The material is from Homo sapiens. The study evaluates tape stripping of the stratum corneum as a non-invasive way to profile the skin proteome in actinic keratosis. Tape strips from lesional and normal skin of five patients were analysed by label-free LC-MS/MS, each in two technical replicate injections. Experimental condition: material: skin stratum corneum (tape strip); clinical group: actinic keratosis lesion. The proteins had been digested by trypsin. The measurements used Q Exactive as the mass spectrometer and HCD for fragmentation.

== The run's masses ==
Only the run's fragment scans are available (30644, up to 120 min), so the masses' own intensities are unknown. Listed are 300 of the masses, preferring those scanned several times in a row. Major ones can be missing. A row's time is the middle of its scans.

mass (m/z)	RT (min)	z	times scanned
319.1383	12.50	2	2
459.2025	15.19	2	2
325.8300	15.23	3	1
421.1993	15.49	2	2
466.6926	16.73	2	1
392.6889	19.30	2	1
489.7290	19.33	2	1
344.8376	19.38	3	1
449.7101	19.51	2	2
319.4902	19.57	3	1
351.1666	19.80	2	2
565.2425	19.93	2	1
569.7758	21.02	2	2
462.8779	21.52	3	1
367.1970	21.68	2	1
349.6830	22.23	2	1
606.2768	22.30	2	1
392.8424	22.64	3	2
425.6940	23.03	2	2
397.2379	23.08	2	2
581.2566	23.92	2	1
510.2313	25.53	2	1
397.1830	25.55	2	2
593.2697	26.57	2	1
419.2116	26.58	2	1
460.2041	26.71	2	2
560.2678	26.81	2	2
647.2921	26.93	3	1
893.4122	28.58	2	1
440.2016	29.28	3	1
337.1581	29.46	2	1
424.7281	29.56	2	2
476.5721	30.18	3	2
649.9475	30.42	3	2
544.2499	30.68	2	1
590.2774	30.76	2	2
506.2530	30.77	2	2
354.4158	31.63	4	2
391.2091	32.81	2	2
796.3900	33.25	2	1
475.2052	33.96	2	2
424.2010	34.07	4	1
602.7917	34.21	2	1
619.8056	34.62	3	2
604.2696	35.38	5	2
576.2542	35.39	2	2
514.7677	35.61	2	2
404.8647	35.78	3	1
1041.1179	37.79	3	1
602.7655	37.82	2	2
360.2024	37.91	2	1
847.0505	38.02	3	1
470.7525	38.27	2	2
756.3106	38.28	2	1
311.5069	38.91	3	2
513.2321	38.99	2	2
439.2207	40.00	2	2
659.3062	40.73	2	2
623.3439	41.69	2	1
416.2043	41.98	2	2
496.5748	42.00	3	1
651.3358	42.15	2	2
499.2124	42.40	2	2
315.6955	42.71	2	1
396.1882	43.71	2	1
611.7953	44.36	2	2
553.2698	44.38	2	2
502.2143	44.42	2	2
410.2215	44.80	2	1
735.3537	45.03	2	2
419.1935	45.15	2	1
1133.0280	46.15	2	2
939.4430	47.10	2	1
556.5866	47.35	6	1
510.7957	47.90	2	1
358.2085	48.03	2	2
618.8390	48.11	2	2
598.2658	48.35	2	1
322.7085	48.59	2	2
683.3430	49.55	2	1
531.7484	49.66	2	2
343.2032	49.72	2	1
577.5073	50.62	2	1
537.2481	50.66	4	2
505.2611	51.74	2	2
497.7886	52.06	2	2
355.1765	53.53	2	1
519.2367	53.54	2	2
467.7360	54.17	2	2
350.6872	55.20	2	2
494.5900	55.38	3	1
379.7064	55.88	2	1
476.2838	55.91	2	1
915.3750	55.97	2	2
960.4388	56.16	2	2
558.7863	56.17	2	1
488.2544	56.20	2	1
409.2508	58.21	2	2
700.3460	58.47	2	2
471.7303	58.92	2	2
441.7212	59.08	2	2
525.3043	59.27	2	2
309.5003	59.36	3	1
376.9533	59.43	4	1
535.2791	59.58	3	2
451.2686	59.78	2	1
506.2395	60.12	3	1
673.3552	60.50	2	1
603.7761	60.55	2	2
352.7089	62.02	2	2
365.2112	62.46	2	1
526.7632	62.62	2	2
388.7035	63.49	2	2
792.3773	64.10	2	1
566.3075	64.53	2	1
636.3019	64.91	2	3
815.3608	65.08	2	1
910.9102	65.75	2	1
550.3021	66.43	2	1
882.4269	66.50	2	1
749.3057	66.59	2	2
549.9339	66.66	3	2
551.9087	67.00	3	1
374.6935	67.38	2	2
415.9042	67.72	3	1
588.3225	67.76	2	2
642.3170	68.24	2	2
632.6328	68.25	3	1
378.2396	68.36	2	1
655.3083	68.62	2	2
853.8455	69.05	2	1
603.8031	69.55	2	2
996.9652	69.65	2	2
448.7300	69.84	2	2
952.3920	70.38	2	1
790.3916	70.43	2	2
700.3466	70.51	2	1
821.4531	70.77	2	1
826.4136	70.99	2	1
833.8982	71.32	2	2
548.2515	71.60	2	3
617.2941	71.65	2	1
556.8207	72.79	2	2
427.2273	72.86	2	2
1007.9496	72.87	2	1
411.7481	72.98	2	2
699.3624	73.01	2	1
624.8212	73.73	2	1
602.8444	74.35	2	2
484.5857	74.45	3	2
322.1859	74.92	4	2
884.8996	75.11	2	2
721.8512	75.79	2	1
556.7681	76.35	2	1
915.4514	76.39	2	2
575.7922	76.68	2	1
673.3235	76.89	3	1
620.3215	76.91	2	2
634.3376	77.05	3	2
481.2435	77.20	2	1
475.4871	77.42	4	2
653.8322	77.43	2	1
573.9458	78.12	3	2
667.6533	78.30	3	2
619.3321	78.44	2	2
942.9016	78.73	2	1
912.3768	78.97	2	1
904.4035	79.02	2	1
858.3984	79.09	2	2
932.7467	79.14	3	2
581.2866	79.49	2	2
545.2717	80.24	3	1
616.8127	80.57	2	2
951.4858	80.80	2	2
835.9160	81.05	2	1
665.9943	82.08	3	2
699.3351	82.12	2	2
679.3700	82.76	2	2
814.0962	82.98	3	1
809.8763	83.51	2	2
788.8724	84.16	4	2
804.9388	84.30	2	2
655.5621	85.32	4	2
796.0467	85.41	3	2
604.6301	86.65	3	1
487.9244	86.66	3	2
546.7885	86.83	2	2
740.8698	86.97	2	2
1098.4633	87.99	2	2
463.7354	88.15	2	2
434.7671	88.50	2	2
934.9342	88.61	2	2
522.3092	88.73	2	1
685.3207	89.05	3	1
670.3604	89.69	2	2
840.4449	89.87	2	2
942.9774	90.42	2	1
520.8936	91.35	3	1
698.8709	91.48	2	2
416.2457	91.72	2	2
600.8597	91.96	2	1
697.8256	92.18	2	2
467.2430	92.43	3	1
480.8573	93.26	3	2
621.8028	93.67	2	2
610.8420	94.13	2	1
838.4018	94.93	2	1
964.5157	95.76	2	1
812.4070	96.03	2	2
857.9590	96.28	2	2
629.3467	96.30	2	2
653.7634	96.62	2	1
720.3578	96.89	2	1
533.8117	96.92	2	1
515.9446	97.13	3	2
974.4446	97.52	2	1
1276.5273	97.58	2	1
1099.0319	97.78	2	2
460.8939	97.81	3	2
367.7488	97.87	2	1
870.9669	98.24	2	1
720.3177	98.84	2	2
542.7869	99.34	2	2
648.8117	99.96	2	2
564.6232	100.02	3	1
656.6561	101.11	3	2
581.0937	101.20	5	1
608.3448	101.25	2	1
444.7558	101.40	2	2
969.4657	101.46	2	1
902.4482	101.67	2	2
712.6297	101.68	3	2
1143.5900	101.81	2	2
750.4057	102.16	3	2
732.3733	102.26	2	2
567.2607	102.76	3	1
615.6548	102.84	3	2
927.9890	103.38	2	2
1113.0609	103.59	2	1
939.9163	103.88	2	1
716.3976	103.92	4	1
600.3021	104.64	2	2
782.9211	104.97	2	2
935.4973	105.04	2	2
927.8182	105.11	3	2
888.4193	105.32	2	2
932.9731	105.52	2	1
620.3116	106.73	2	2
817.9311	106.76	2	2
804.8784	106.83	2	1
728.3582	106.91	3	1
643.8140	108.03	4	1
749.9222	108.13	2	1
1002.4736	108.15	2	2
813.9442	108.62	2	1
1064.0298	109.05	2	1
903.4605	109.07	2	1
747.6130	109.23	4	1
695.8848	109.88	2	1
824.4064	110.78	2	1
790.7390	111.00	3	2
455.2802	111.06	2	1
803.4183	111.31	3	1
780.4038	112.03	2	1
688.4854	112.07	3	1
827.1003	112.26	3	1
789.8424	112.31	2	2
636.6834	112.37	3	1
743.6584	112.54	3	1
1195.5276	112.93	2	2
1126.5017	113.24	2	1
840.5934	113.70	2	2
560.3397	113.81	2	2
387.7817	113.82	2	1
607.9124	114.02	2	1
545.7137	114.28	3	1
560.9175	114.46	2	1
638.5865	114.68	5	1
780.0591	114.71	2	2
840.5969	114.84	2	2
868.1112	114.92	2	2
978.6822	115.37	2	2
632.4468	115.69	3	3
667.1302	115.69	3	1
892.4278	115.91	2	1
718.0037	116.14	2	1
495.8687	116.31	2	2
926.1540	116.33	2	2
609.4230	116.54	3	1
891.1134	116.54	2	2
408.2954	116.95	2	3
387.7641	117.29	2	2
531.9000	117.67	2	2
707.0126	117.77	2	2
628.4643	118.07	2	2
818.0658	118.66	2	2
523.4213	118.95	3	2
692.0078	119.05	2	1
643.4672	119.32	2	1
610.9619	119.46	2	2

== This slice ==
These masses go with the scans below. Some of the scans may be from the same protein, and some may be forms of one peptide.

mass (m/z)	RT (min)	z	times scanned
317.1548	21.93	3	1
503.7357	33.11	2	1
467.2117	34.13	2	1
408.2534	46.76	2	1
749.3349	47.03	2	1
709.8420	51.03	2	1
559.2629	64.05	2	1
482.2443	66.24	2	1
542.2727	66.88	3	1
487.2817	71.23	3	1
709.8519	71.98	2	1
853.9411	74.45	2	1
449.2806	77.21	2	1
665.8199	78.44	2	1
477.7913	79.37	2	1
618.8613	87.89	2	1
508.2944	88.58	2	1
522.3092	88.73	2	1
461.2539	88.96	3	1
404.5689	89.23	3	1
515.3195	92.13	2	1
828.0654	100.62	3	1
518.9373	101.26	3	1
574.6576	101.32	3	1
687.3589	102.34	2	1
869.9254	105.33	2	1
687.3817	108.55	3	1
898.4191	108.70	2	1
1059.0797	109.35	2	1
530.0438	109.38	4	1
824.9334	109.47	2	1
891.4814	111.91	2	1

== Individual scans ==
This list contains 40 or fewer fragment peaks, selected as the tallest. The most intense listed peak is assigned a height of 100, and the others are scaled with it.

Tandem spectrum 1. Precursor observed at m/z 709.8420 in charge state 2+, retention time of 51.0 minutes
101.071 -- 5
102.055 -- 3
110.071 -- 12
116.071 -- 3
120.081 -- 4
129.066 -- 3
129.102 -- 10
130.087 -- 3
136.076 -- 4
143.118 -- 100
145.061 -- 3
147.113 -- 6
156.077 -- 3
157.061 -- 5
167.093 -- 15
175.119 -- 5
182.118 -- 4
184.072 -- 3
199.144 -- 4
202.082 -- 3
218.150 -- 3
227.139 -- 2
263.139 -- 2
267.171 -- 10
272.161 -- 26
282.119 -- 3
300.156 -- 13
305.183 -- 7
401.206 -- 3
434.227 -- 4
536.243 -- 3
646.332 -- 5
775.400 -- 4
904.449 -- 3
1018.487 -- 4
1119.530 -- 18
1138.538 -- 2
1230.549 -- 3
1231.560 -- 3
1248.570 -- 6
Marked peaks:
143.118: a(1)
272.161: a(2)
1119.530: y(10)
300.156: b(2)
129.102: y(1)-H2O
305.183: y(3)
1248.570: y(11)
147.113: y(1)
1018.487: y(9)
775.400: y(7)
434.227: y(4)
904.449: y(8)
102.055: E immonium
1231.560: y(11)-NH3
130.087: y(1)-NH3
401.206: b(3)
1230.549: y(11)-H2O
218.150: y(2)
Assignment: (+57.02)-IETNENNLESAK
Estimated confidence: leaning, 80%

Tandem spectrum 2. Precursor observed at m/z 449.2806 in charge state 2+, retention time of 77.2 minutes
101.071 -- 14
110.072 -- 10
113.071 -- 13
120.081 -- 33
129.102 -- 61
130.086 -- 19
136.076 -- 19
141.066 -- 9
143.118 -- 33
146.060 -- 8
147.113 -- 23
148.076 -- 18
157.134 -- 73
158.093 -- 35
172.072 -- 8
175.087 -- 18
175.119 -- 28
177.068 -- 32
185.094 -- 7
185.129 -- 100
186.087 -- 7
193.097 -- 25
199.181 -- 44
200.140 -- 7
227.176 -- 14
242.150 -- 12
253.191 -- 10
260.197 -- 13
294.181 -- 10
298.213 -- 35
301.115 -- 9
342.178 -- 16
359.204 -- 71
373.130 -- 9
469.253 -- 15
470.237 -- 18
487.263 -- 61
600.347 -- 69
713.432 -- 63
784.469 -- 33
Marked peaks:
185.129: b(2)
157.134: a(2)
359.204: y(3)
600.347: y(5)
713.432: y(6)
487.263: y(4)
199.181: LI-CO internal
298.213: b(3)
158.093: y(1)-NH3
784.469: y(7)
175.119: y(1)
470.237: y(4)-NH3
342.178: y(3)-NH3
469.253: y(4)-H2O
101.071: Q immonium
227.176: LI internal
242.150: IQ internal
185.094: PS internal
Assignment: LALIQPSR
Estimated confidence: confident, 99%

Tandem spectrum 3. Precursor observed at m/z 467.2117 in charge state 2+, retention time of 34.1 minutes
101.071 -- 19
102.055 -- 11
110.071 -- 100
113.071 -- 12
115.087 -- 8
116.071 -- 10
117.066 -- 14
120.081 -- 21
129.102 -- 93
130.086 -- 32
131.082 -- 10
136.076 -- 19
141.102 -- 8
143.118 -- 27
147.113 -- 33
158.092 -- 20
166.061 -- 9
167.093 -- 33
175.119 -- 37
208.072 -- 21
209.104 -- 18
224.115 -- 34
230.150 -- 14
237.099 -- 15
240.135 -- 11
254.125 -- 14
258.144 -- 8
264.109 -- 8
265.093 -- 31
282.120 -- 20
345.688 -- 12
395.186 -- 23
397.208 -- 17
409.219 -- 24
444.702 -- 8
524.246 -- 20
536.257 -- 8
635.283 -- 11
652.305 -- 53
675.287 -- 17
Marked peaks:
110.071: H immonium
652.305: y(5)
175.119: y(1)
409.219: y(3)
395.186: y(6)²⁺
120.081: F immonium
524.246: y(4)
282.120: b(2)
158.092: y(1)-NH3
101.071: Q immonium
254.125: a(2)
117.066: a(1)
635.283: y(5)-NH3
264.109: b(2)-H2O
Assignment: (+57.02)-SHQDFSR
Estimated confidence: leaning, 80%

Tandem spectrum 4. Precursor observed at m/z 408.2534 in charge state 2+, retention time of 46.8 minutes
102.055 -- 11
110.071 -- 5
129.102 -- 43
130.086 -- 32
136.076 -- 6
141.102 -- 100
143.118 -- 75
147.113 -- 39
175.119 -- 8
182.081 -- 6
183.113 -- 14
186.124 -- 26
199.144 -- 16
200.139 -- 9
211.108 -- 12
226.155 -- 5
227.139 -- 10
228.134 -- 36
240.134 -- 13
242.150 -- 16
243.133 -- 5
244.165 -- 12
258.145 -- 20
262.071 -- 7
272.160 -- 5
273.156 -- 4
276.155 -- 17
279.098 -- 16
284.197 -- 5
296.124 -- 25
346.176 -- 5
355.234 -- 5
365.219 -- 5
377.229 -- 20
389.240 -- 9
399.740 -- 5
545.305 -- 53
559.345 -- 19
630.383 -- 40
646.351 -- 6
Marked peaks:
129.102: y(1)-H2O
630.383: y(6)
147.113: y(1)
130.086: y(1)-NH3
186.124: b(1)
258.145: y(2)-H2O
559.345: y(5)
276.155: y(2)
242.150: AGL internal
240.134: b(2)-NH3
102.055: E immonium
389.240: y(3)
399.740: parent-NH3²⁺
284.197: GLL internal
355.234: AGLL internal
Assignment: (+57.02)-KAGLLEK
Estimated confidence: fairly confident, 90%

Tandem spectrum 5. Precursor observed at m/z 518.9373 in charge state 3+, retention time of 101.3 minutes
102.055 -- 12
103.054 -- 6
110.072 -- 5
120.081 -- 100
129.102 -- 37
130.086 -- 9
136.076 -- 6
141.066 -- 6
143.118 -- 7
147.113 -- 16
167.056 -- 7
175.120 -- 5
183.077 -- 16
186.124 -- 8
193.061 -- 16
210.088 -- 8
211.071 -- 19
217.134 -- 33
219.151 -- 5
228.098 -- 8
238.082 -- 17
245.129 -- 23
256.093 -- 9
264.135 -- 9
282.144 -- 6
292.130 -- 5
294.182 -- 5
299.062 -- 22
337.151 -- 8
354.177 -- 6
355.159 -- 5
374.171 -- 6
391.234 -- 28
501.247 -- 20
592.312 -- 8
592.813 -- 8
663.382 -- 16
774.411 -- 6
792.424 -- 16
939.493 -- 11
Marked peaks:
120.081: F immonium
129.102: y(1)-H2O
217.134: FP-CO internal
391.234: y(3)
245.129: FP internal
501.247: b(4)-H2O
147.113: y(1)
792.424: y(7)
663.382: y(6)
102.055: E immonium
939.493: y(8)
256.093: b(2)-NH3
130.086: y(1)-NH3
186.124: GK internal
592.813: y(10)²⁺ iso1
592.312: y(10)²⁺
354.177: b(3)-H2O
774.411: y(7)-H2O
374.171: PFE internal
294.182: y(2)
355.159: b(3)-NH3
Assignment: (+57.02)-QSVFPFESGKPFK
Estimated confidence: tentative, 60%

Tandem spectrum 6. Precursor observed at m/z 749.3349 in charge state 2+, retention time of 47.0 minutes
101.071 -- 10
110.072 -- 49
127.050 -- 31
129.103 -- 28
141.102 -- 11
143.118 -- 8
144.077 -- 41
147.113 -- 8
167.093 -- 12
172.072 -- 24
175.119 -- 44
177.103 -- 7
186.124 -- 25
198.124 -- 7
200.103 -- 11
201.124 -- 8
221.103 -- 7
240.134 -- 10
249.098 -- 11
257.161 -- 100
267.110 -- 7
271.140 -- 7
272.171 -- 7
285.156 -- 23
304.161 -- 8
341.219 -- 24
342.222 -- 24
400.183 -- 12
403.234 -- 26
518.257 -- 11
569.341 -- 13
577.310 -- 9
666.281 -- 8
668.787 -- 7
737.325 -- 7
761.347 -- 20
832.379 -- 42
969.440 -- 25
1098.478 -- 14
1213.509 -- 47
Marked peaks:
257.161: a(2)
110.072: H immonium
1213.509: y(10)
175.119: y(1)
832.379: y(7)
144.077: a(1)
403.234: y(3)
969.440: y(8)
172.072: b(1)
285.156: b(2)
761.347: y(6)
1098.478: y(9)
400.183: b(3)
518.257: y(4)
249.098: EH-H2O internal
304.161: y(2)
666.281: b(5)
737.325: b(6)
267.110: EH internal
Assignment: (+57.02)-NIDEHANEDVER
Estimated confidence: fairly confident, 90%

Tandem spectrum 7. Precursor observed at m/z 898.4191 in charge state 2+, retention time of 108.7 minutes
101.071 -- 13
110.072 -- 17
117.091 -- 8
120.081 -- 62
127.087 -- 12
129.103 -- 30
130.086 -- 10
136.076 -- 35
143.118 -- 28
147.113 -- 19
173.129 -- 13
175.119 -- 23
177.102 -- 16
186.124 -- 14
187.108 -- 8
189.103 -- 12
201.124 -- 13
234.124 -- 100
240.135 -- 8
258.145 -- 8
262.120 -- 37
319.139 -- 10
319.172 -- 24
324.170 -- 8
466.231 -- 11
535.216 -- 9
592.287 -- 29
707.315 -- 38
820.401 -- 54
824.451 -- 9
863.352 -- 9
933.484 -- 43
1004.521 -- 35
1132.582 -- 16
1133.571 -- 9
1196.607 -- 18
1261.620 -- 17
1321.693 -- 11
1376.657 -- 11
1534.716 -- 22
Marked peaks:
234.124: a(2)
120.081: F immonium
820.401: y(7)
933.484: y(8)
707.315: y(6)
262.120: b(2)
1004.521: y(9)
592.287: y(5)
319.172: y(3)
175.119: y(1)
1534.716: y(14)
1261.620: y(11)
1132.582: y(10)
101.071: Q immonium
1376.657: y(12)
319.139: b(3)
535.216: b(5)
863.352: b(8)
258.145: LGS internal
240.135: LGS-H2O internal
Assignment: (+57.02)-GFGTDEQAIIDC(+57.02)LGSR
Estimated confidence: leaning, 65%

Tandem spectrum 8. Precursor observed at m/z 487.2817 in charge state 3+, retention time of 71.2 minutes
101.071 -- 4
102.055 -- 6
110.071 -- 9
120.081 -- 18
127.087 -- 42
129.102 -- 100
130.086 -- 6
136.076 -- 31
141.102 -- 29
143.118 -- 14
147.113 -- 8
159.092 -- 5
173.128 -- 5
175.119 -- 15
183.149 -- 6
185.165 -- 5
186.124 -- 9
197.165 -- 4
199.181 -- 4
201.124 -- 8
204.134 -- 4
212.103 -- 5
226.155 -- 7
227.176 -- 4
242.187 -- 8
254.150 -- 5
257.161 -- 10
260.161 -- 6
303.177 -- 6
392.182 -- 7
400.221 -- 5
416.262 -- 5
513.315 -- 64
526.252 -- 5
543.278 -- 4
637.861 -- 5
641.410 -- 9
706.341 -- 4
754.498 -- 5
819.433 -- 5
Marked peaks:
513.315: y(4)
136.076: Y immonium
175.119: y(1)
257.161: y(4)²⁺
641.410: y(5)
186.124: b(1)
392.182: DLY internal
303.177: y(2)
102.055: E immonium
754.498: y(6)
416.262: y(3)
819.433: b(6)
637.861: y(10)²⁺
526.252: b(4)-NH3
101.071: Q immonium
543.278: b(4)
706.341: b(5)
Assignment: (+57.02)-KEDLYLKPIQR
Estimated confidence: leaning, 70%
Other possibilities: KE(+57.02)DLYLKPIQR (doubtful, 10%)
The site of the modification is ambiguous.

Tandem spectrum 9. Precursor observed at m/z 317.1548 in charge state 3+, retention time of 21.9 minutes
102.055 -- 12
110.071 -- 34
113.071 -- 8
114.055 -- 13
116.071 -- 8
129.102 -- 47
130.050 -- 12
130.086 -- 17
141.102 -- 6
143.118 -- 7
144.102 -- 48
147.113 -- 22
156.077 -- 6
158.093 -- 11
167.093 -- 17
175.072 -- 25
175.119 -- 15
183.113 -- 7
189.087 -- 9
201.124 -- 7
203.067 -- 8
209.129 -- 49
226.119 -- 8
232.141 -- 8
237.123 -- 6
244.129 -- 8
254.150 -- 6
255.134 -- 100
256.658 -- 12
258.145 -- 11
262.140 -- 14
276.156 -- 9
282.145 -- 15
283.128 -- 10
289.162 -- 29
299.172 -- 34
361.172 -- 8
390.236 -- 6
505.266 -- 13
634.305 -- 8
Marked peaks:
129.102: y(1)-H2O
147.113: y(1)
130.086: y(1)-NH3
262.140: y(2)
505.266: y(4)
102.055: E immonium
361.172: y(6)²⁺
634.305: y(5)
244.129: y(2)-H2O
201.124: a(2)
390.236: y(3)
Assignment: LDSEDKDK
Estimated confidence: fairly confident, 90%

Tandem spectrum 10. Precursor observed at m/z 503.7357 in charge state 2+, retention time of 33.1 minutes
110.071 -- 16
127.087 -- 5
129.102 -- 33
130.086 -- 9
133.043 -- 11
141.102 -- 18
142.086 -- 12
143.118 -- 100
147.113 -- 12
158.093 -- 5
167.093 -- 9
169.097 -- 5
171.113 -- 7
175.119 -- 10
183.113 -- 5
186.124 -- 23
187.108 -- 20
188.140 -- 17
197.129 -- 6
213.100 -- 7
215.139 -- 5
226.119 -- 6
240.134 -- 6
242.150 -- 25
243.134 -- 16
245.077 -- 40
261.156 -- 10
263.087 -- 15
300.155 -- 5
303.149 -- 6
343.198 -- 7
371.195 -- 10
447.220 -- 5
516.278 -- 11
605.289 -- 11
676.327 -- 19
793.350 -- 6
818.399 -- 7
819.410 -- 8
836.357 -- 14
Marked peaks:
143.118: a(1)
129.102: y(1)-H2O
676.327: y(7)
836.357: y(8)
147.113: y(1)
605.289: y(6)
133.043: C(cam) immonium
261.156: y(2)
130.086: y(1)-NH3
171.113: b(1)
303.149: y(6)²⁺
447.220: y(4)
Assignment: (+57.02)-LC(+57.02)AGTGENK
Estimated confidence: fairly confident, 90%

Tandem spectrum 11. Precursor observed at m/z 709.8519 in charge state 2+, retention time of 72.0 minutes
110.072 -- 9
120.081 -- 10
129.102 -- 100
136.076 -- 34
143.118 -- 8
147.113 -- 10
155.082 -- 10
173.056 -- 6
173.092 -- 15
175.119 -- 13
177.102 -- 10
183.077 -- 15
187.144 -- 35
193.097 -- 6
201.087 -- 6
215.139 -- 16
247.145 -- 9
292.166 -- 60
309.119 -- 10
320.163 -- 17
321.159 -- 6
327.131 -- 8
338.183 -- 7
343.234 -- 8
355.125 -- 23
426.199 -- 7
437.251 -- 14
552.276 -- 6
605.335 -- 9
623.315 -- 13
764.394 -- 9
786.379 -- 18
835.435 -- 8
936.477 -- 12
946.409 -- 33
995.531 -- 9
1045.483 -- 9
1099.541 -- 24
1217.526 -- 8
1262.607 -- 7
Marked peaks:
129.102: a(1)
292.166: a(2)
136.076: Y immonium
1099.541: y(10)
320.163: b(2)
173.092: TA internal
936.477: y(9)
147.113: y(1)
155.082: TA-H2O internal
764.394: y(7)
343.234: y(3)
327.131: YY internal
835.435: y(8)
1262.607: y(11)
Assignment: (+57.02)-VYYTAGYNSPVK
Estimated confidence: fairly confident, 85%

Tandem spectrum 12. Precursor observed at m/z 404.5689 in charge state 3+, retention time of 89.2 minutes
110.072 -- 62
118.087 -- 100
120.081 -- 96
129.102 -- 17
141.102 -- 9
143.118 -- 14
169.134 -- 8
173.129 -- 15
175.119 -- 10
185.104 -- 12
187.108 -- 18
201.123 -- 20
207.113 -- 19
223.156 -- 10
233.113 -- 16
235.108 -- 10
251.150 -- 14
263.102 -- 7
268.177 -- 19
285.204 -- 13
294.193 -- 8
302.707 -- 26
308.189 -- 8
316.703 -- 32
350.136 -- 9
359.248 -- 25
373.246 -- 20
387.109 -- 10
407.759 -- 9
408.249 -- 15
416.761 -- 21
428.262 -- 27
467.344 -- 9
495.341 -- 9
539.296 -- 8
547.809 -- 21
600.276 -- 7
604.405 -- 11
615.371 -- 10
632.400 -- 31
Marked peaks:
118.087: y(1)
120.081: F immonium
110.072: H immonium
316.703: b(5)²⁺
632.400: b(5)
416.761: b(7)²⁺
547.809: b(9)²⁺
373.246: b(6)²⁺
201.123: LS internal
207.113: SF-CO internal
268.177: b(2)-NH3
233.113: y(2)
408.249: b(7)-NH3²⁺
173.129: LS-CO internal
251.150: IH internal
285.204: b(2)
604.405: a(5)
223.156: IH-CO internal
235.108: SF internal
615.371: b(5)-NH3
407.759: b(7)-H2O²⁺
467.344: a(4)
495.341: b(4)
350.136: SFD internal
308.189: b(5)-NH3²⁺
539.296: b(9)-NH3²⁺
263.102: FD internal
Assignment: KRPIHLSFDV
Estimated confidence: confident, 99%

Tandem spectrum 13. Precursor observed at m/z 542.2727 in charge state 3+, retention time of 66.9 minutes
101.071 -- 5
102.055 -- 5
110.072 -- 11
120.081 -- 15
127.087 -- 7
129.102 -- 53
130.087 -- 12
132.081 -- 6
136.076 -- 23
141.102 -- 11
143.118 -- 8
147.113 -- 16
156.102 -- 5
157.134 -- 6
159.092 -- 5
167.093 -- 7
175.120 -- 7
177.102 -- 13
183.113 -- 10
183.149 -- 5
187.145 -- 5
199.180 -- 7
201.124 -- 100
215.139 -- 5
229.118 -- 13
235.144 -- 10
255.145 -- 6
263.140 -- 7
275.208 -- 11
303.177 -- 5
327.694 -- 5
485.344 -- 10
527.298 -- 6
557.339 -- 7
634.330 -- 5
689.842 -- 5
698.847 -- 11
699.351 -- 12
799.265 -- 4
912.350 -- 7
Marked peaks:
201.124: a(2)
129.102: y(1)-H2O
147.113: y(1)
229.118: b(2)
699.351: y(11)²⁺ iso1
130.087: y(1)-NH3
275.208: y(2)
698.847: y(11)²⁺
110.072: H immonium
485.344: y(4)
689.842: y(11)-H2O²⁺
102.055: E immonium
634.330: y(10)²⁺
Assignment: DLEEDH(+57.02)AC(+57.02)IPIKK
Estimated confidence: doubtful, 30%
Other possibilities: DLEE(+57.02)DHAC(+57.02)IPIKK (doubtful, 5%)
The site of the modification is ambiguous.

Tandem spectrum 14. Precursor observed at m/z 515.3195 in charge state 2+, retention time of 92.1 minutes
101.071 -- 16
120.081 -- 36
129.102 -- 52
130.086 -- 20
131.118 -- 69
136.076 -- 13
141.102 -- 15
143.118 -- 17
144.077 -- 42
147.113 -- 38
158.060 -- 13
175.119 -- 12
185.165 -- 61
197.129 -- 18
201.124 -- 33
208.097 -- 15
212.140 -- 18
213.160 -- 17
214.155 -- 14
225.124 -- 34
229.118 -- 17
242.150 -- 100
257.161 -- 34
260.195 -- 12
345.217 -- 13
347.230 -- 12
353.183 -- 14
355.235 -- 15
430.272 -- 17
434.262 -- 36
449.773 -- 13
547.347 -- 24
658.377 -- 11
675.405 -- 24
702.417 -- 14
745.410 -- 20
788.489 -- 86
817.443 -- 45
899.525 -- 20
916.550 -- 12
Marked peaks:
242.150: b(2)
788.489: y(7)
129.102: y(1)-H2O
147.113: y(1)
434.262: y(4)
225.124: b(2)-NH3
201.124: IS internal
547.347: y(5)
675.405: y(6)
130.086: y(1)-NH3
899.525: y(8)-NH3
101.071: Q immonium
355.235: b(3)
214.155: a(2)
449.773: y(8)-H2O²⁺
260.195: y(2)
916.550: y(8)
347.230: y(3)
658.377: y(6)-NH3
Assignment: IQLQISSIK
Estimated confidence: confident, 99%

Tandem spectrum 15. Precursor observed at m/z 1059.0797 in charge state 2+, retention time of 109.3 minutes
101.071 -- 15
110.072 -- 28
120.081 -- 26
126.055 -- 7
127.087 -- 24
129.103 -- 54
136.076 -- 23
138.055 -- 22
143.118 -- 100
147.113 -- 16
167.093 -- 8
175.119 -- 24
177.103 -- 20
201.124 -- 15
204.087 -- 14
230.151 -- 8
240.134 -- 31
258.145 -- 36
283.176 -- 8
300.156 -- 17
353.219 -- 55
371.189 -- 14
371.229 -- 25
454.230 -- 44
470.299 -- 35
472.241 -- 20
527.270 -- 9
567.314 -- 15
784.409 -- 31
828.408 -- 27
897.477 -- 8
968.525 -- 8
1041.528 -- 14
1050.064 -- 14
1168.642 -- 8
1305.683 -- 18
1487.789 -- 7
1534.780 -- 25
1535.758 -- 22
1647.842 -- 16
Marked peaks:
143.118: a(1)
353.219: b(3)-H2O
258.145: b(2)
470.299: b(4)
240.134: b(2)-H2O
784.409: y(8)
110.072: H immonium
1534.780: y(16)
371.229: b(3)
175.119: y(1)
1305.683: y(13)
1647.842: y(17)
201.124: SL internal
1050.064: parent-H2O²⁺
527.270: y(5)
1168.642: y(12)
968.525: y(10)
230.151: a(2)
897.477: y(9)
Assignment: (+57.02)-ISLVLGGDHSLAIGSISGHAR
Estimated confidence: leaning, 70%

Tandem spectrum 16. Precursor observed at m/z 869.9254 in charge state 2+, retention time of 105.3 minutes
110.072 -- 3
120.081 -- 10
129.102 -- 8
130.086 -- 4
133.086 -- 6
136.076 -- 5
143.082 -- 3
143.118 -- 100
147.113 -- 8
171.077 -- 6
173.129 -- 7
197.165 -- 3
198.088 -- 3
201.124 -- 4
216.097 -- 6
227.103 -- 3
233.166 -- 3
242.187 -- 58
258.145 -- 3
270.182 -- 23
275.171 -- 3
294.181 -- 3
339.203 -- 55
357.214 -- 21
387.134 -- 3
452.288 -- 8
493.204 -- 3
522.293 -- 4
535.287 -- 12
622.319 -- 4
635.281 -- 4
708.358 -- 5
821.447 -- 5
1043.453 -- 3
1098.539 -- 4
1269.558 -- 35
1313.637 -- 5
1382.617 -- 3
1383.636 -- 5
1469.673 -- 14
Marked peaks:
143.118: a(1)
242.187: a(2)
339.203: b(3)-H2O
1269.558: y(11)
270.182: b(2)
357.214: b(3)
1469.673: y(13)
535.287: y(5)
120.081: F immonium
129.102: y(1)-H2O
147.113: y(1)
452.288: b(4)-H2O
136.076: Y immonium
201.124: y(2)-NH3
622.319: y(6)
130.086: y(1)-NH3
635.281: y(11)²⁺
227.103: PE internal
387.134: PEC(+57.02) internal
1043.453: y(9)
258.145: y(3)-NH3
275.171: y(3)
Assignment: (+57.02)-IVSLPEC(+57.02)FNSPYGAK
Estimated confidence: leaning, 70%

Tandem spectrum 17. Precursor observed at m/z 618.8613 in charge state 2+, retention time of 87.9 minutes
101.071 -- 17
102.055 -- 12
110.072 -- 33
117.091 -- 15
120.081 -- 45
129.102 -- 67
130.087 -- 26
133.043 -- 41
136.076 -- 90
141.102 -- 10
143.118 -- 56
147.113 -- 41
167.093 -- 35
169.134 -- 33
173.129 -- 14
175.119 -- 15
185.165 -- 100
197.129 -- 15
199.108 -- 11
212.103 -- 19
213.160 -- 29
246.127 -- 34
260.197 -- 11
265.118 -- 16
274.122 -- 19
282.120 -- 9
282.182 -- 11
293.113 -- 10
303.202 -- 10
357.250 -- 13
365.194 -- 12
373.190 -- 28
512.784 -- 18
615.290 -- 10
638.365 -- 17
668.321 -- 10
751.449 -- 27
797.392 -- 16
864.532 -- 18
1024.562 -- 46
Marked peaks:
185.165: a(2)
129.102: y(1)-H2O
1024.562: y(8)
133.043: C(cam) immonium
147.113: y(1)
110.072: H immonium
213.160: b(2)
373.190: b(3)
751.449: y(6)
130.087: y(1)-NH3
864.532: y(7)
512.784: y(8)²⁺
638.365: y(5)
357.250: y(3)
260.197: y(2)
Assignment: VIC(+57.02)ILSH(+57.02)PIK
Estimated confidence: leaning, 75%

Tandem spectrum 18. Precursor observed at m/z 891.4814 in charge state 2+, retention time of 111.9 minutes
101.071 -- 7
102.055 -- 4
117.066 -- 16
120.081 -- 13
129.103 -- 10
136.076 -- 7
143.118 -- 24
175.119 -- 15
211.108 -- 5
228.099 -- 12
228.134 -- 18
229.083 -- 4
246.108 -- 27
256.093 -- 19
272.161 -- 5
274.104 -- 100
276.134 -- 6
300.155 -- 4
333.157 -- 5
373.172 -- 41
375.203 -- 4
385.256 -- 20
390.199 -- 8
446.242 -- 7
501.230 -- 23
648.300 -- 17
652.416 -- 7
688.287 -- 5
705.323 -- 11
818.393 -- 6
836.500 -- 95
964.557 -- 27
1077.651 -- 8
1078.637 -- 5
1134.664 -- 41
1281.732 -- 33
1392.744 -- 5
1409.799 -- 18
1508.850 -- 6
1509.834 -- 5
Marked peaks:
274.104: b(2)
836.500: y(8)
1134.664: y(11)
373.172: b(3)
1281.732: y(12)
964.557: y(9)
246.108: a(2)
501.230: b(4)
385.256: y(3)
256.093: b(2)-H2O
1409.799: y(13)
228.134: VQ internal
648.300: b(5)
117.066: a(1)
175.119: y(1)
120.081: F immonium
705.323: b(6)
1077.651: y(10)
652.416: y(6)
101.071: Q immonium
446.242: QFGL internal
1508.850: y(14)
276.134: QF internal
333.157: QFG internal
375.203: VQF internal
102.055: E immonium
Assignment: (+57.02)-SEVQFGLQPSGPLPLR
Estimated confidence: leaning, 70%

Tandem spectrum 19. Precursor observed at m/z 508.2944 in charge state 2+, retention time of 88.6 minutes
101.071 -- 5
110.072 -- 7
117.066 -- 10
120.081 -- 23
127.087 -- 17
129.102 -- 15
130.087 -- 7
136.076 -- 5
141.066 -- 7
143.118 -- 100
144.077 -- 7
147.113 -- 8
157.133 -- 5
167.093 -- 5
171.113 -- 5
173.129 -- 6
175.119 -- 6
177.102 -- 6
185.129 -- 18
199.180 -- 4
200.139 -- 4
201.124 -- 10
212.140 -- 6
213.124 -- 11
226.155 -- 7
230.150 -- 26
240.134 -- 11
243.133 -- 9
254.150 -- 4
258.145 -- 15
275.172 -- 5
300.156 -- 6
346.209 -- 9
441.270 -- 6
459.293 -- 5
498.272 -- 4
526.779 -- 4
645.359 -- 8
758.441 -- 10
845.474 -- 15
Marked peaks:
143.118: a(1)
230.150: y(4)²⁺
185.129: LA internal
258.145: b(2)
129.102: y(1)-H2O
845.474: y(8)
240.134: b(2)-H2O
758.441: y(7)
201.124: SL internal
346.209: y(3)
147.113: y(1)
645.359: y(6)
130.087: y(1)-NH3
300.156: LAD internal
173.129: SL-CO internal
275.172: y(2)
101.071: Q immonium
171.113: b(1)
459.293: y(4)
157.133: LA-CO internal
Assignment: (+57.02)-ISLADIAQK
Estimated confidence: fairly confident, 85%

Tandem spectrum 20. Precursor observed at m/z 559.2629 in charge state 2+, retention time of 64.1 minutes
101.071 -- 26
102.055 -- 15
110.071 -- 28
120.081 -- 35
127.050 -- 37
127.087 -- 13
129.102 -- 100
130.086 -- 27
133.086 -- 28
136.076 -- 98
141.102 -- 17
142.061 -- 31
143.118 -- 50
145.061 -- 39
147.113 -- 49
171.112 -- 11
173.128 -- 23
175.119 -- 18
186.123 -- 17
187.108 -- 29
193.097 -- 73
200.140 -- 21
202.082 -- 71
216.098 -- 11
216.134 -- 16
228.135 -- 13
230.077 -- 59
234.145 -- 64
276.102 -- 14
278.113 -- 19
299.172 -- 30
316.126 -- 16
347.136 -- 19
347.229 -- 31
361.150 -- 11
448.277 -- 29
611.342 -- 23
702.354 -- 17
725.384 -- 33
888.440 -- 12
Marked peaks:
129.102: y(1)-H2O
136.076: Y immonium
202.082: a(2)
234.145: y(2)
230.077: b(2)
147.113: y(1)
145.061: a(1)
725.384: y(6)
347.229: y(3)
448.277: y(4)
130.086: y(1)-NH3
611.342: y(5)
278.113: YN internal
216.134: y(2)-H2O
888.440: y(7)
Assignment: (+57.02)-DGYNYTLSK
Estimated confidence: leaning, 70%

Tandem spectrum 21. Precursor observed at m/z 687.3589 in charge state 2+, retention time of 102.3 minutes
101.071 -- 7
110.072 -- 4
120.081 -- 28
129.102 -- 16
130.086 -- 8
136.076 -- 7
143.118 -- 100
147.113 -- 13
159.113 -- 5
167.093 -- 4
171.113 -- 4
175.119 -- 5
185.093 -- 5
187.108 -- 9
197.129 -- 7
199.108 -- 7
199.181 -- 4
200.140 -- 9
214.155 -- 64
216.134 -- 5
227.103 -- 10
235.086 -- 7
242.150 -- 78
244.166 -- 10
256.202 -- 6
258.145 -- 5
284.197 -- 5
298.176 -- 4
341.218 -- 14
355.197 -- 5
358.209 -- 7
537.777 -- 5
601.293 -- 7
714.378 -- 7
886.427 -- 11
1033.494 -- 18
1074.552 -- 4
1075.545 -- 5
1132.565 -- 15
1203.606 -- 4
Marked peaks:
143.118: a(1)
242.150: b(2)
214.155: a(2)
120.081: F immonium
1033.494: y(10)
129.102: y(1)-H2O
1132.565: y(11)
341.218: b(3)
147.113: y(1)
886.427: y(9)
244.166: y(2)
130.086: y(1)-NH3
714.378: y(7)
358.209: y(3)
601.293: y(6)
1203.606: y(12)
171.113: b(1)
Assignment: (+57.02)-LAVFGDLGADNPK
Estimated confidence: fairly confident, 85%

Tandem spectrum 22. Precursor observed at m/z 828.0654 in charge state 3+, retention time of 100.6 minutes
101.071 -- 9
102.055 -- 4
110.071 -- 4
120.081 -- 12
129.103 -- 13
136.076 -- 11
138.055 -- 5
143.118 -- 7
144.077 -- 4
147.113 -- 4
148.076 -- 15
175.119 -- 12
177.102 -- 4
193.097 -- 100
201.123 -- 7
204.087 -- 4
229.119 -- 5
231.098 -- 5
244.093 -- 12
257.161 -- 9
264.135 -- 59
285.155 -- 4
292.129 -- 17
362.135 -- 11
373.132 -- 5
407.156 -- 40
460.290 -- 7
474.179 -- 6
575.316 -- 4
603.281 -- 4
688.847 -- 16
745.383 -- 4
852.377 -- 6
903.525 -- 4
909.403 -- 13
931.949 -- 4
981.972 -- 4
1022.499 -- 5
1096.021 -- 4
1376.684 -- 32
Marked peaks:
193.097: a(1)
264.135: a(2)
407.156: b(3)
1376.684: y(12)
292.129: b(2)
688.847: y(12)²⁺
244.093: DQ internal
175.119: y(1)
136.076: Y immonium
101.071: Q immonium
201.123: SL internal
460.290: y(4)
231.098: TE internal
229.119: DL internal
1096.021: y(19)²⁺
745.383: y(13)²⁺
603.281: b(5)-H2O
575.316: y(5)
981.972: y(17)²⁺
903.525: y(8)
102.055: E immonium
Assignment: (+57.02)-YADLTEDQLPSC(+57.02)ESLKDTIAR
Estimated confidence: tentative, 40%

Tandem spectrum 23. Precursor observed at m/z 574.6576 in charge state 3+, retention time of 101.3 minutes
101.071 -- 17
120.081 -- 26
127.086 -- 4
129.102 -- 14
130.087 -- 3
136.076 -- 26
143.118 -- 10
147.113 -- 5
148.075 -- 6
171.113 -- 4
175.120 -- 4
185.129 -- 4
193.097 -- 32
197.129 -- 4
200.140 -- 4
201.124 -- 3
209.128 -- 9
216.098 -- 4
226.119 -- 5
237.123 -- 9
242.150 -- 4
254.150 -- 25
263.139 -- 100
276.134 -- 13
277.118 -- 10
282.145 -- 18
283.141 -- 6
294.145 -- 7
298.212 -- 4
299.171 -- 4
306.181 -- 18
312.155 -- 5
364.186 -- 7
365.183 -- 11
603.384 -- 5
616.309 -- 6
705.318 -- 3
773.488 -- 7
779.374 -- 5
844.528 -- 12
Marked peaks:
193.097: a(1)
136.076: Y immonium
306.181: a(2)
101.071: Q immonium
129.102: y(1)-H2O
844.528: y(8)
773.488: y(7)
283.141: GPQ internal
616.309: b(5)
147.113: y(1)
603.384: y(5)
779.374: b(6)
242.150: AGI internal
130.087: y(1)-NH3
Assignment: (+57.02)-YLGPQYVAGITNLKK
Estimated confidence: tentative, 40%

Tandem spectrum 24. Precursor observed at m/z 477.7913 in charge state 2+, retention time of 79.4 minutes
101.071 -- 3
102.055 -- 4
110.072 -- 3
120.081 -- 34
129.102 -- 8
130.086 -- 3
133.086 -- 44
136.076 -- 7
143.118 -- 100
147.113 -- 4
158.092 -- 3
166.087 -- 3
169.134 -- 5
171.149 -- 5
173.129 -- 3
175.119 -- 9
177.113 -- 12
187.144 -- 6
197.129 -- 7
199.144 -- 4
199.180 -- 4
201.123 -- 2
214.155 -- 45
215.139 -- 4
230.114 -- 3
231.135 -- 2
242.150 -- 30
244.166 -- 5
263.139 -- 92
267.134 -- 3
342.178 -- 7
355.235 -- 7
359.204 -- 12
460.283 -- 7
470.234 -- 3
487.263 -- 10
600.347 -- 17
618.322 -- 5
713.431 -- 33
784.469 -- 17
Compared with scan 2, the neutral mass is about 57.02 Da heavier. Shared peaks include that scan's y(1), y(3), y(4), y(5), y(6) and y(7). Moved by the same mass: that scan's b(2) to 242.150, b(3) to 355.235.
Marked peaks:
143.118: a(1)
214.155: a(2)
713.431: y(6)
242.150: b(2)
784.469: y(7)
600.347: y(5)
359.204: y(3)
487.263: y(4)
175.119: y(1)
342.178: y(3)-NH3
355.235: b(3)
158.092: y(1)-NH3
101.071: Q immonium
470.234: y(4)-NH3
Assignment: (+57.02)-LALIQPSR
Estimated confidence: fairly confident, 85%

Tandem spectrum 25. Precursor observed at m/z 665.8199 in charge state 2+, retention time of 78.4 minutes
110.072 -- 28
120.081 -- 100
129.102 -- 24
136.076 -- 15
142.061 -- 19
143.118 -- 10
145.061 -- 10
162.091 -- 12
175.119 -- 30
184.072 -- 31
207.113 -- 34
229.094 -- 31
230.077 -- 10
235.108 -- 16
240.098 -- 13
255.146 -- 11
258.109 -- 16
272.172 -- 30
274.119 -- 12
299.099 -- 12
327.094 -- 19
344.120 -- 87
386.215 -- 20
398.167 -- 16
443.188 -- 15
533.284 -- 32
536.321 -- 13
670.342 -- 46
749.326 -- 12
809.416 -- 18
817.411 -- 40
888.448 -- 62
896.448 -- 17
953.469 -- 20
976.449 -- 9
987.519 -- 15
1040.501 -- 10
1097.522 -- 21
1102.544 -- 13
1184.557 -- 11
Marked peaks:
120.081: F immonium
344.120: b(3)
888.448: y(7)
670.342: y(5)
817.411: y(6)
533.284: y(4)
229.094: b(2)
272.172: y(2)
175.119: y(1)
110.072: H immonium
386.215: y(3)
327.094: b(3)-NH3
987.519: y(8)
443.188: b(4)
1102.544: y(9)
255.146: y(2)-NH3
230.077: ND internal
Assignment: (+57.02)-GNDVAFHFNPR
Estimated confidence: leaning, 70%

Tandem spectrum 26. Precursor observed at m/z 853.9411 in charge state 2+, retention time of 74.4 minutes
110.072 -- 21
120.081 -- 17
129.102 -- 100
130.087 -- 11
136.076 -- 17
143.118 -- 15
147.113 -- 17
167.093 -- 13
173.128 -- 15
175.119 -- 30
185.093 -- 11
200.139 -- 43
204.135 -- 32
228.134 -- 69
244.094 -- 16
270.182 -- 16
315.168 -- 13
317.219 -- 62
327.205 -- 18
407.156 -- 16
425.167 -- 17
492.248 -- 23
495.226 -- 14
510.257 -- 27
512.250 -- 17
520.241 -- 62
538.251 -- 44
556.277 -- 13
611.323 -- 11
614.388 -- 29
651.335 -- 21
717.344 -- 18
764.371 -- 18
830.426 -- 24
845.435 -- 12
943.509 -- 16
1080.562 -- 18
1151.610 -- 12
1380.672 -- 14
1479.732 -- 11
Marked peaks:
129.102: a(1)
228.134: b(2)
200.139: a(2)
175.119: y(1)
830.426: y(6)
110.072: H immonium
717.344: y(5)
1080.562: y(8)
764.371: b(7)
327.205: b(3)
136.076: Y immonium
943.509: y(7)
1380.672: y(11)
556.277: b(5)
1151.610: y(9)
845.435: parent-NH3²⁺
1479.732: y(12)
Assignment: (+57.02)-VAVNDAHLLQYNHR
Estimated confidence: leaning, 70%

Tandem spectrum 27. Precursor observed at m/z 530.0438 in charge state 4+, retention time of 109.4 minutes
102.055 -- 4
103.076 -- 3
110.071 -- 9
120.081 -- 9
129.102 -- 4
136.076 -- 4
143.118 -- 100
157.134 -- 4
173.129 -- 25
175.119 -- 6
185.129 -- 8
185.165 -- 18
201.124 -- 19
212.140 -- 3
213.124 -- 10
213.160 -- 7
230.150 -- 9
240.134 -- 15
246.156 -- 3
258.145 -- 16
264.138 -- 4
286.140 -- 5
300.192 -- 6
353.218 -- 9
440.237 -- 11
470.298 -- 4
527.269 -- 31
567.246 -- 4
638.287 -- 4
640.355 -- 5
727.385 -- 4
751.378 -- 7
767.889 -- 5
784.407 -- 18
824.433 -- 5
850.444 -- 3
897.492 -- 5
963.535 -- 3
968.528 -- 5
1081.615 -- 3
Marked peaks:
143.118: a(1)
527.269: y(5)
173.129: SL-CO internal
201.124: SL internal
784.407: y(8)
185.165: LV-CO internal
258.145: b(2)
240.134: b(2)-H2O
440.237: y(4)
110.071: H immonium
230.150: a(2)
353.218: b(3)-H2O
185.129: LA internal
213.160: LV internal
175.119: y(1)
300.192: SLV internal
640.355: y(6)
968.528: y(10)
897.492: y(9)
767.889: y(16)²⁺
824.433: y(17)²⁺
264.138: y(5)²⁺
727.385: y(7)
470.298: b(4)
157.134: LA-CO internal
246.156: y(2)
1081.615: y(11)
Assignment: (+57.02)-ISLVLGGDHSLAIGSISGHAR
Estimated confidence: leaning, 70%

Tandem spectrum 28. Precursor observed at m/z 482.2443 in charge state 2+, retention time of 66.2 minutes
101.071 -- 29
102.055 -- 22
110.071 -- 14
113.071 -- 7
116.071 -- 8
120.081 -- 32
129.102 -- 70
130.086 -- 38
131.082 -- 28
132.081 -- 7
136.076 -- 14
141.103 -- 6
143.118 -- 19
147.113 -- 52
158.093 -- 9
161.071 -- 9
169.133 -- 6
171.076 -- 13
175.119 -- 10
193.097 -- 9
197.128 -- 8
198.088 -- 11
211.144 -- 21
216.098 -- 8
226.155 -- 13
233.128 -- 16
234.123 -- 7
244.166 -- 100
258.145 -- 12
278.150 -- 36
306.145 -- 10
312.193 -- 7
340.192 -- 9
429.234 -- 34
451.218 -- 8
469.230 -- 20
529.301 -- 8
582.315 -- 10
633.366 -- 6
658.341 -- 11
Marked peaks:
244.166: y(2)
129.102: y(1)-H2O
147.113: y(1)
130.086: y(1)-NH3
278.150: a(2)
120.081: F immonium
131.082: a(1)
102.055: E immonium
226.155: y(2)-H2O
658.341: y(6)
306.145: b(2)
529.301: y(5)
Assignment: (+57.02)-TFEGIDPK
Estimated confidence: leaning, 65%

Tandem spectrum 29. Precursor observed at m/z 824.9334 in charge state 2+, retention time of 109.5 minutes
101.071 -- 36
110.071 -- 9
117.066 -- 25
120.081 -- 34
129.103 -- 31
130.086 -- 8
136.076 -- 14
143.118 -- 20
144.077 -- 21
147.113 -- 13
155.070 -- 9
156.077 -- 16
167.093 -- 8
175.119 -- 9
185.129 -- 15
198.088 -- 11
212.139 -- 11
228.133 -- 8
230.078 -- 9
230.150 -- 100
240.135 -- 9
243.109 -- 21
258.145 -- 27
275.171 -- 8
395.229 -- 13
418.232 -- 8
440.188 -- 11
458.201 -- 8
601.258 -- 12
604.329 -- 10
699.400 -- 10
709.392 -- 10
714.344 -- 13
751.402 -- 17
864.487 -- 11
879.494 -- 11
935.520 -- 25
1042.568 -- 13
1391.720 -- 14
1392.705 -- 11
Marked peaks:
230.150: a(2)
101.071: Q immonium
120.081: F immonium
129.103: y(1)-H2O
258.145: b(2)
935.520: y(8)
117.066: a(1)
751.402: y(6)
185.129: IA internal
1391.720: y(12)
147.113: y(1)
714.344: b(6)
601.258: b(5)
864.487: y(7)
604.329: y(5)
230.078: ND internal
240.135: b(2)-H2O
130.086: y(1)-NH3
228.133: IN internal
275.171: y(2)
Assignment: (+57.02)-SINDNIAIFTEVQK
Estimated confidence: leaning, 70%

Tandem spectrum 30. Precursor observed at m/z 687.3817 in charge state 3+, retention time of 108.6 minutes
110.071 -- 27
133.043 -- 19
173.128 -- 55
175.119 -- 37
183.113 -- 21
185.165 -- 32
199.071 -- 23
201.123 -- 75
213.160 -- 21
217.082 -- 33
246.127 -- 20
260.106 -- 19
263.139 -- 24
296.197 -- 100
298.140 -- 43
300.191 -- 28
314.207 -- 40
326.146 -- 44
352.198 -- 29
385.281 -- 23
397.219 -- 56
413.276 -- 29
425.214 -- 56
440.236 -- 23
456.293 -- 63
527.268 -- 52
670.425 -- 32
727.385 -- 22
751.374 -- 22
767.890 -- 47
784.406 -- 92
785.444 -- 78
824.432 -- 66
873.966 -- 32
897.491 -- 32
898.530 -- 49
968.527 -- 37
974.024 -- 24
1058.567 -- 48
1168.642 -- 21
Marked peaks:
296.197: b(3)-H2O
784.406: y(8)
201.123: b(2)
824.432: y(17)²⁺
173.128: a(2)
527.268: y(5)
767.890: y(16)²⁺
314.207: b(3)
968.527: y(10)
175.119: y(1)
185.165: LV-CO internal
873.966: y(18)²⁺
897.491: y(9)
413.276: b(4)
300.191: SLV internal
110.071: H immonium
974.024: y(20)²⁺
385.281: a(4)
440.236: y(4)
727.385: y(7)
213.160: LV internal
183.113: b(2)-H2O
1168.642: y(12)
Assignment: ISLVLGGDHSLAIGSISGHAR
Estimated confidence: confident, 99%

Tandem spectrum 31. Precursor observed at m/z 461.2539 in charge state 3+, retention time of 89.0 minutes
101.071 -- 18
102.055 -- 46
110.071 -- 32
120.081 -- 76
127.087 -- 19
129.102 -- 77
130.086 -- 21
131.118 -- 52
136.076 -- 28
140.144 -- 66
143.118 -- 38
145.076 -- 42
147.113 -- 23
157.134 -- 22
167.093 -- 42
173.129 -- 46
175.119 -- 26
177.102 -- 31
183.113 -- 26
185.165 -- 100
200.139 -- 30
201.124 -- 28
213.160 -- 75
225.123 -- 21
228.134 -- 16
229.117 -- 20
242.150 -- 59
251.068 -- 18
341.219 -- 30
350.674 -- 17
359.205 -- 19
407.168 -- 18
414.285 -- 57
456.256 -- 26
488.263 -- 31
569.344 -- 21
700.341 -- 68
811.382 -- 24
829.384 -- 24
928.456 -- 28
Marked peaks:
129.102: y(1)-H2O
120.081: F immonium
700.341: y(5)
242.150: b(2)
102.055: E immonium
110.071: H immonium
488.263: y(3)
341.219: b(3)
928.456: y(7)
829.384: y(6)
811.382: y(6)-H2O
147.113: y(1)
225.123: b(2)-NH3
130.086: y(1)-NH3
407.168: PDH(+57.02) internal
101.071: Q immonium
350.674: y(5)²⁺
Assignment: IQVLVEPDH(+57.02)FK
Estimated confidence: leaning, 75%

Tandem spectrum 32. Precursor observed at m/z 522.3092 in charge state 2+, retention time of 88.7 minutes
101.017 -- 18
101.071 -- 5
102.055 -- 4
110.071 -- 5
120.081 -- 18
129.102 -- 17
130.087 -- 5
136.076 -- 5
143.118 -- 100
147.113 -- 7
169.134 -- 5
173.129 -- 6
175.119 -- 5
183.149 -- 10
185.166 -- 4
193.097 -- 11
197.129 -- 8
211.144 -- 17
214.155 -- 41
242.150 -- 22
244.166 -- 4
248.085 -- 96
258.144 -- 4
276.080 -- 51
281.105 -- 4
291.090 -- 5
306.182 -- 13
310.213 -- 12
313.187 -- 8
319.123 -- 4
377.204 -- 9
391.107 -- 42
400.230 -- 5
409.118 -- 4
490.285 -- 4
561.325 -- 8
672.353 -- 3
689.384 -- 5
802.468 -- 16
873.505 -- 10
Marked peaks:
143.118: a(1)
214.155: a(2)
242.150: b(2)
129.102: y(1)-H2O
802.468: y(7)
873.505: y(8)
377.204: y(3)
313.187: ALQ internal
561.325: y(5)
147.113: y(1)
689.384: y(6)
130.087: y(1)-NH3
101.071: Q immonium
490.285: y(4)
258.144: y(2)-H2O
102.055: E immonium
672.353: y(6)-NH3
Assignment: (+57.02)-LALQALTEK
Estimated confidence: fairly confident, 85%

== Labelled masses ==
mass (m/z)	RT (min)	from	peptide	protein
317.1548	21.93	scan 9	LDSEDKDK	EEF2
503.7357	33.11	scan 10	(+57.02)-LC(+57.02)AGTGENK	LTF
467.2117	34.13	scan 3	(+57.02)-SHQDFSR (uncertain)	CKAP4, if the peptide is right
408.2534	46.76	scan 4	(+57.02)-KAGLLEK	ARG1
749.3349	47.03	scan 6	(+57.02)-NIDEHANEDVER	RAB10
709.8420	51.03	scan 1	(+57.02)-IETNENNLESAK (uncertain)	CKAP4, if the peptide is right
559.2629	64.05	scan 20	(+57.02)-DGYNYTLSK (uncertain)	S100A11, if the peptide is right
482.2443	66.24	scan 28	(+57.02)-TFEGIDPK (uncertain)	GDI2, if the peptide is right
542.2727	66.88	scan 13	DLEEDH(+57.02)AC(+57.02)IPIKK (only a guess)	EEF2, if the peptide is right
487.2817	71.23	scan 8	(+57.02)-KEDLYLKPIQR (uncertain)	EEF2, if the peptide is right
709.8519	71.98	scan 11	(+57.02)-VYYTAGYNSPVK	HEBP2
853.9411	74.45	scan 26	(+57.02)-VAVNDAHLLQYNHR (uncertain)	LGALS3, if the peptide is right
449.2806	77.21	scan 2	LALIQPSR	PSPH
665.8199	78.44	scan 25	(+57.02)-GNDVAFHFNPR (uncertain)	LGALS3, if the peptide is right
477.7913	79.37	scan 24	(+57.02)-LALIQPSR	PSPH
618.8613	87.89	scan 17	VIC(+57.02)ILSH(+57.02)PIK (uncertain)	GDI2, if the peptide is right
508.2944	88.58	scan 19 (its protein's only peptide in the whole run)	(+57.02)-ISLADIAQK	PSMD3 (rests on one peptide)
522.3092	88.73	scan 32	(+57.02)-LALQALTEK	CKAP4
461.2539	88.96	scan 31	IQVLVEPDH(+57.02)FK (uncertain)	LGALS3, if the peptide is right
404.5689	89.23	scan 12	KRPIHLSFDV	ARG1
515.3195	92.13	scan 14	IQLQISSIK	NIT2
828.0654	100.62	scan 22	(+57.02)-YADLTEDQLPSC(+57.02)ESLKDTIAR (only a guess)	PGAM1, if the peptide is right
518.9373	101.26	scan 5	(+57.02)-QSVFPFESGKPFK (uncertain)	LGALS3, if the peptide is right
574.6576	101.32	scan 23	(+57.02)-YLGPQYVAGITNLKK (only a guess)	LTF, if the peptide is right
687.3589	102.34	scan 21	(+57.02)-LAVFGDLGADNPK	ACP7
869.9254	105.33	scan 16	(+57.02)-IVSLPEC(+57.02)FNSPYGAK (uncertain)	NIT2, if the peptide is right
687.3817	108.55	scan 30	ISLVLGGDHSLAIGSISGHAR	ARG1
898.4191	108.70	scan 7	(+57.02)-GFGTDEQAIIDC(+57.02)LGSR (uncertain)	ANXA11, if the peptide is right
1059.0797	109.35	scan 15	(+57.02)-ISLVLGGDHSLAIGSISGHAR (uncertain)	ARG1, if the peptide is right
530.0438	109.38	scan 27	(+57.02)-ISLVLGGDHSLAIGSISGHAR (uncertain)	ARG1, if the peptide is right
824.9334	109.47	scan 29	(+57.02)-SINDNIAIFTEVQK (uncertain)	CKAP4, if the peptide is right
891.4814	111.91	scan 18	(+57.02)-SEVQFGLQPSGPLPLR (uncertain)	ACP7, if the peptide is right

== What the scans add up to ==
- Scans 4, 12 and 30: 3 peptides of Arginase-1 (ARG1, P05089). These scans cover residues 33-39, 93-113 and 224-233 of its 322 residues. Scans 15 and 27 may belong here too.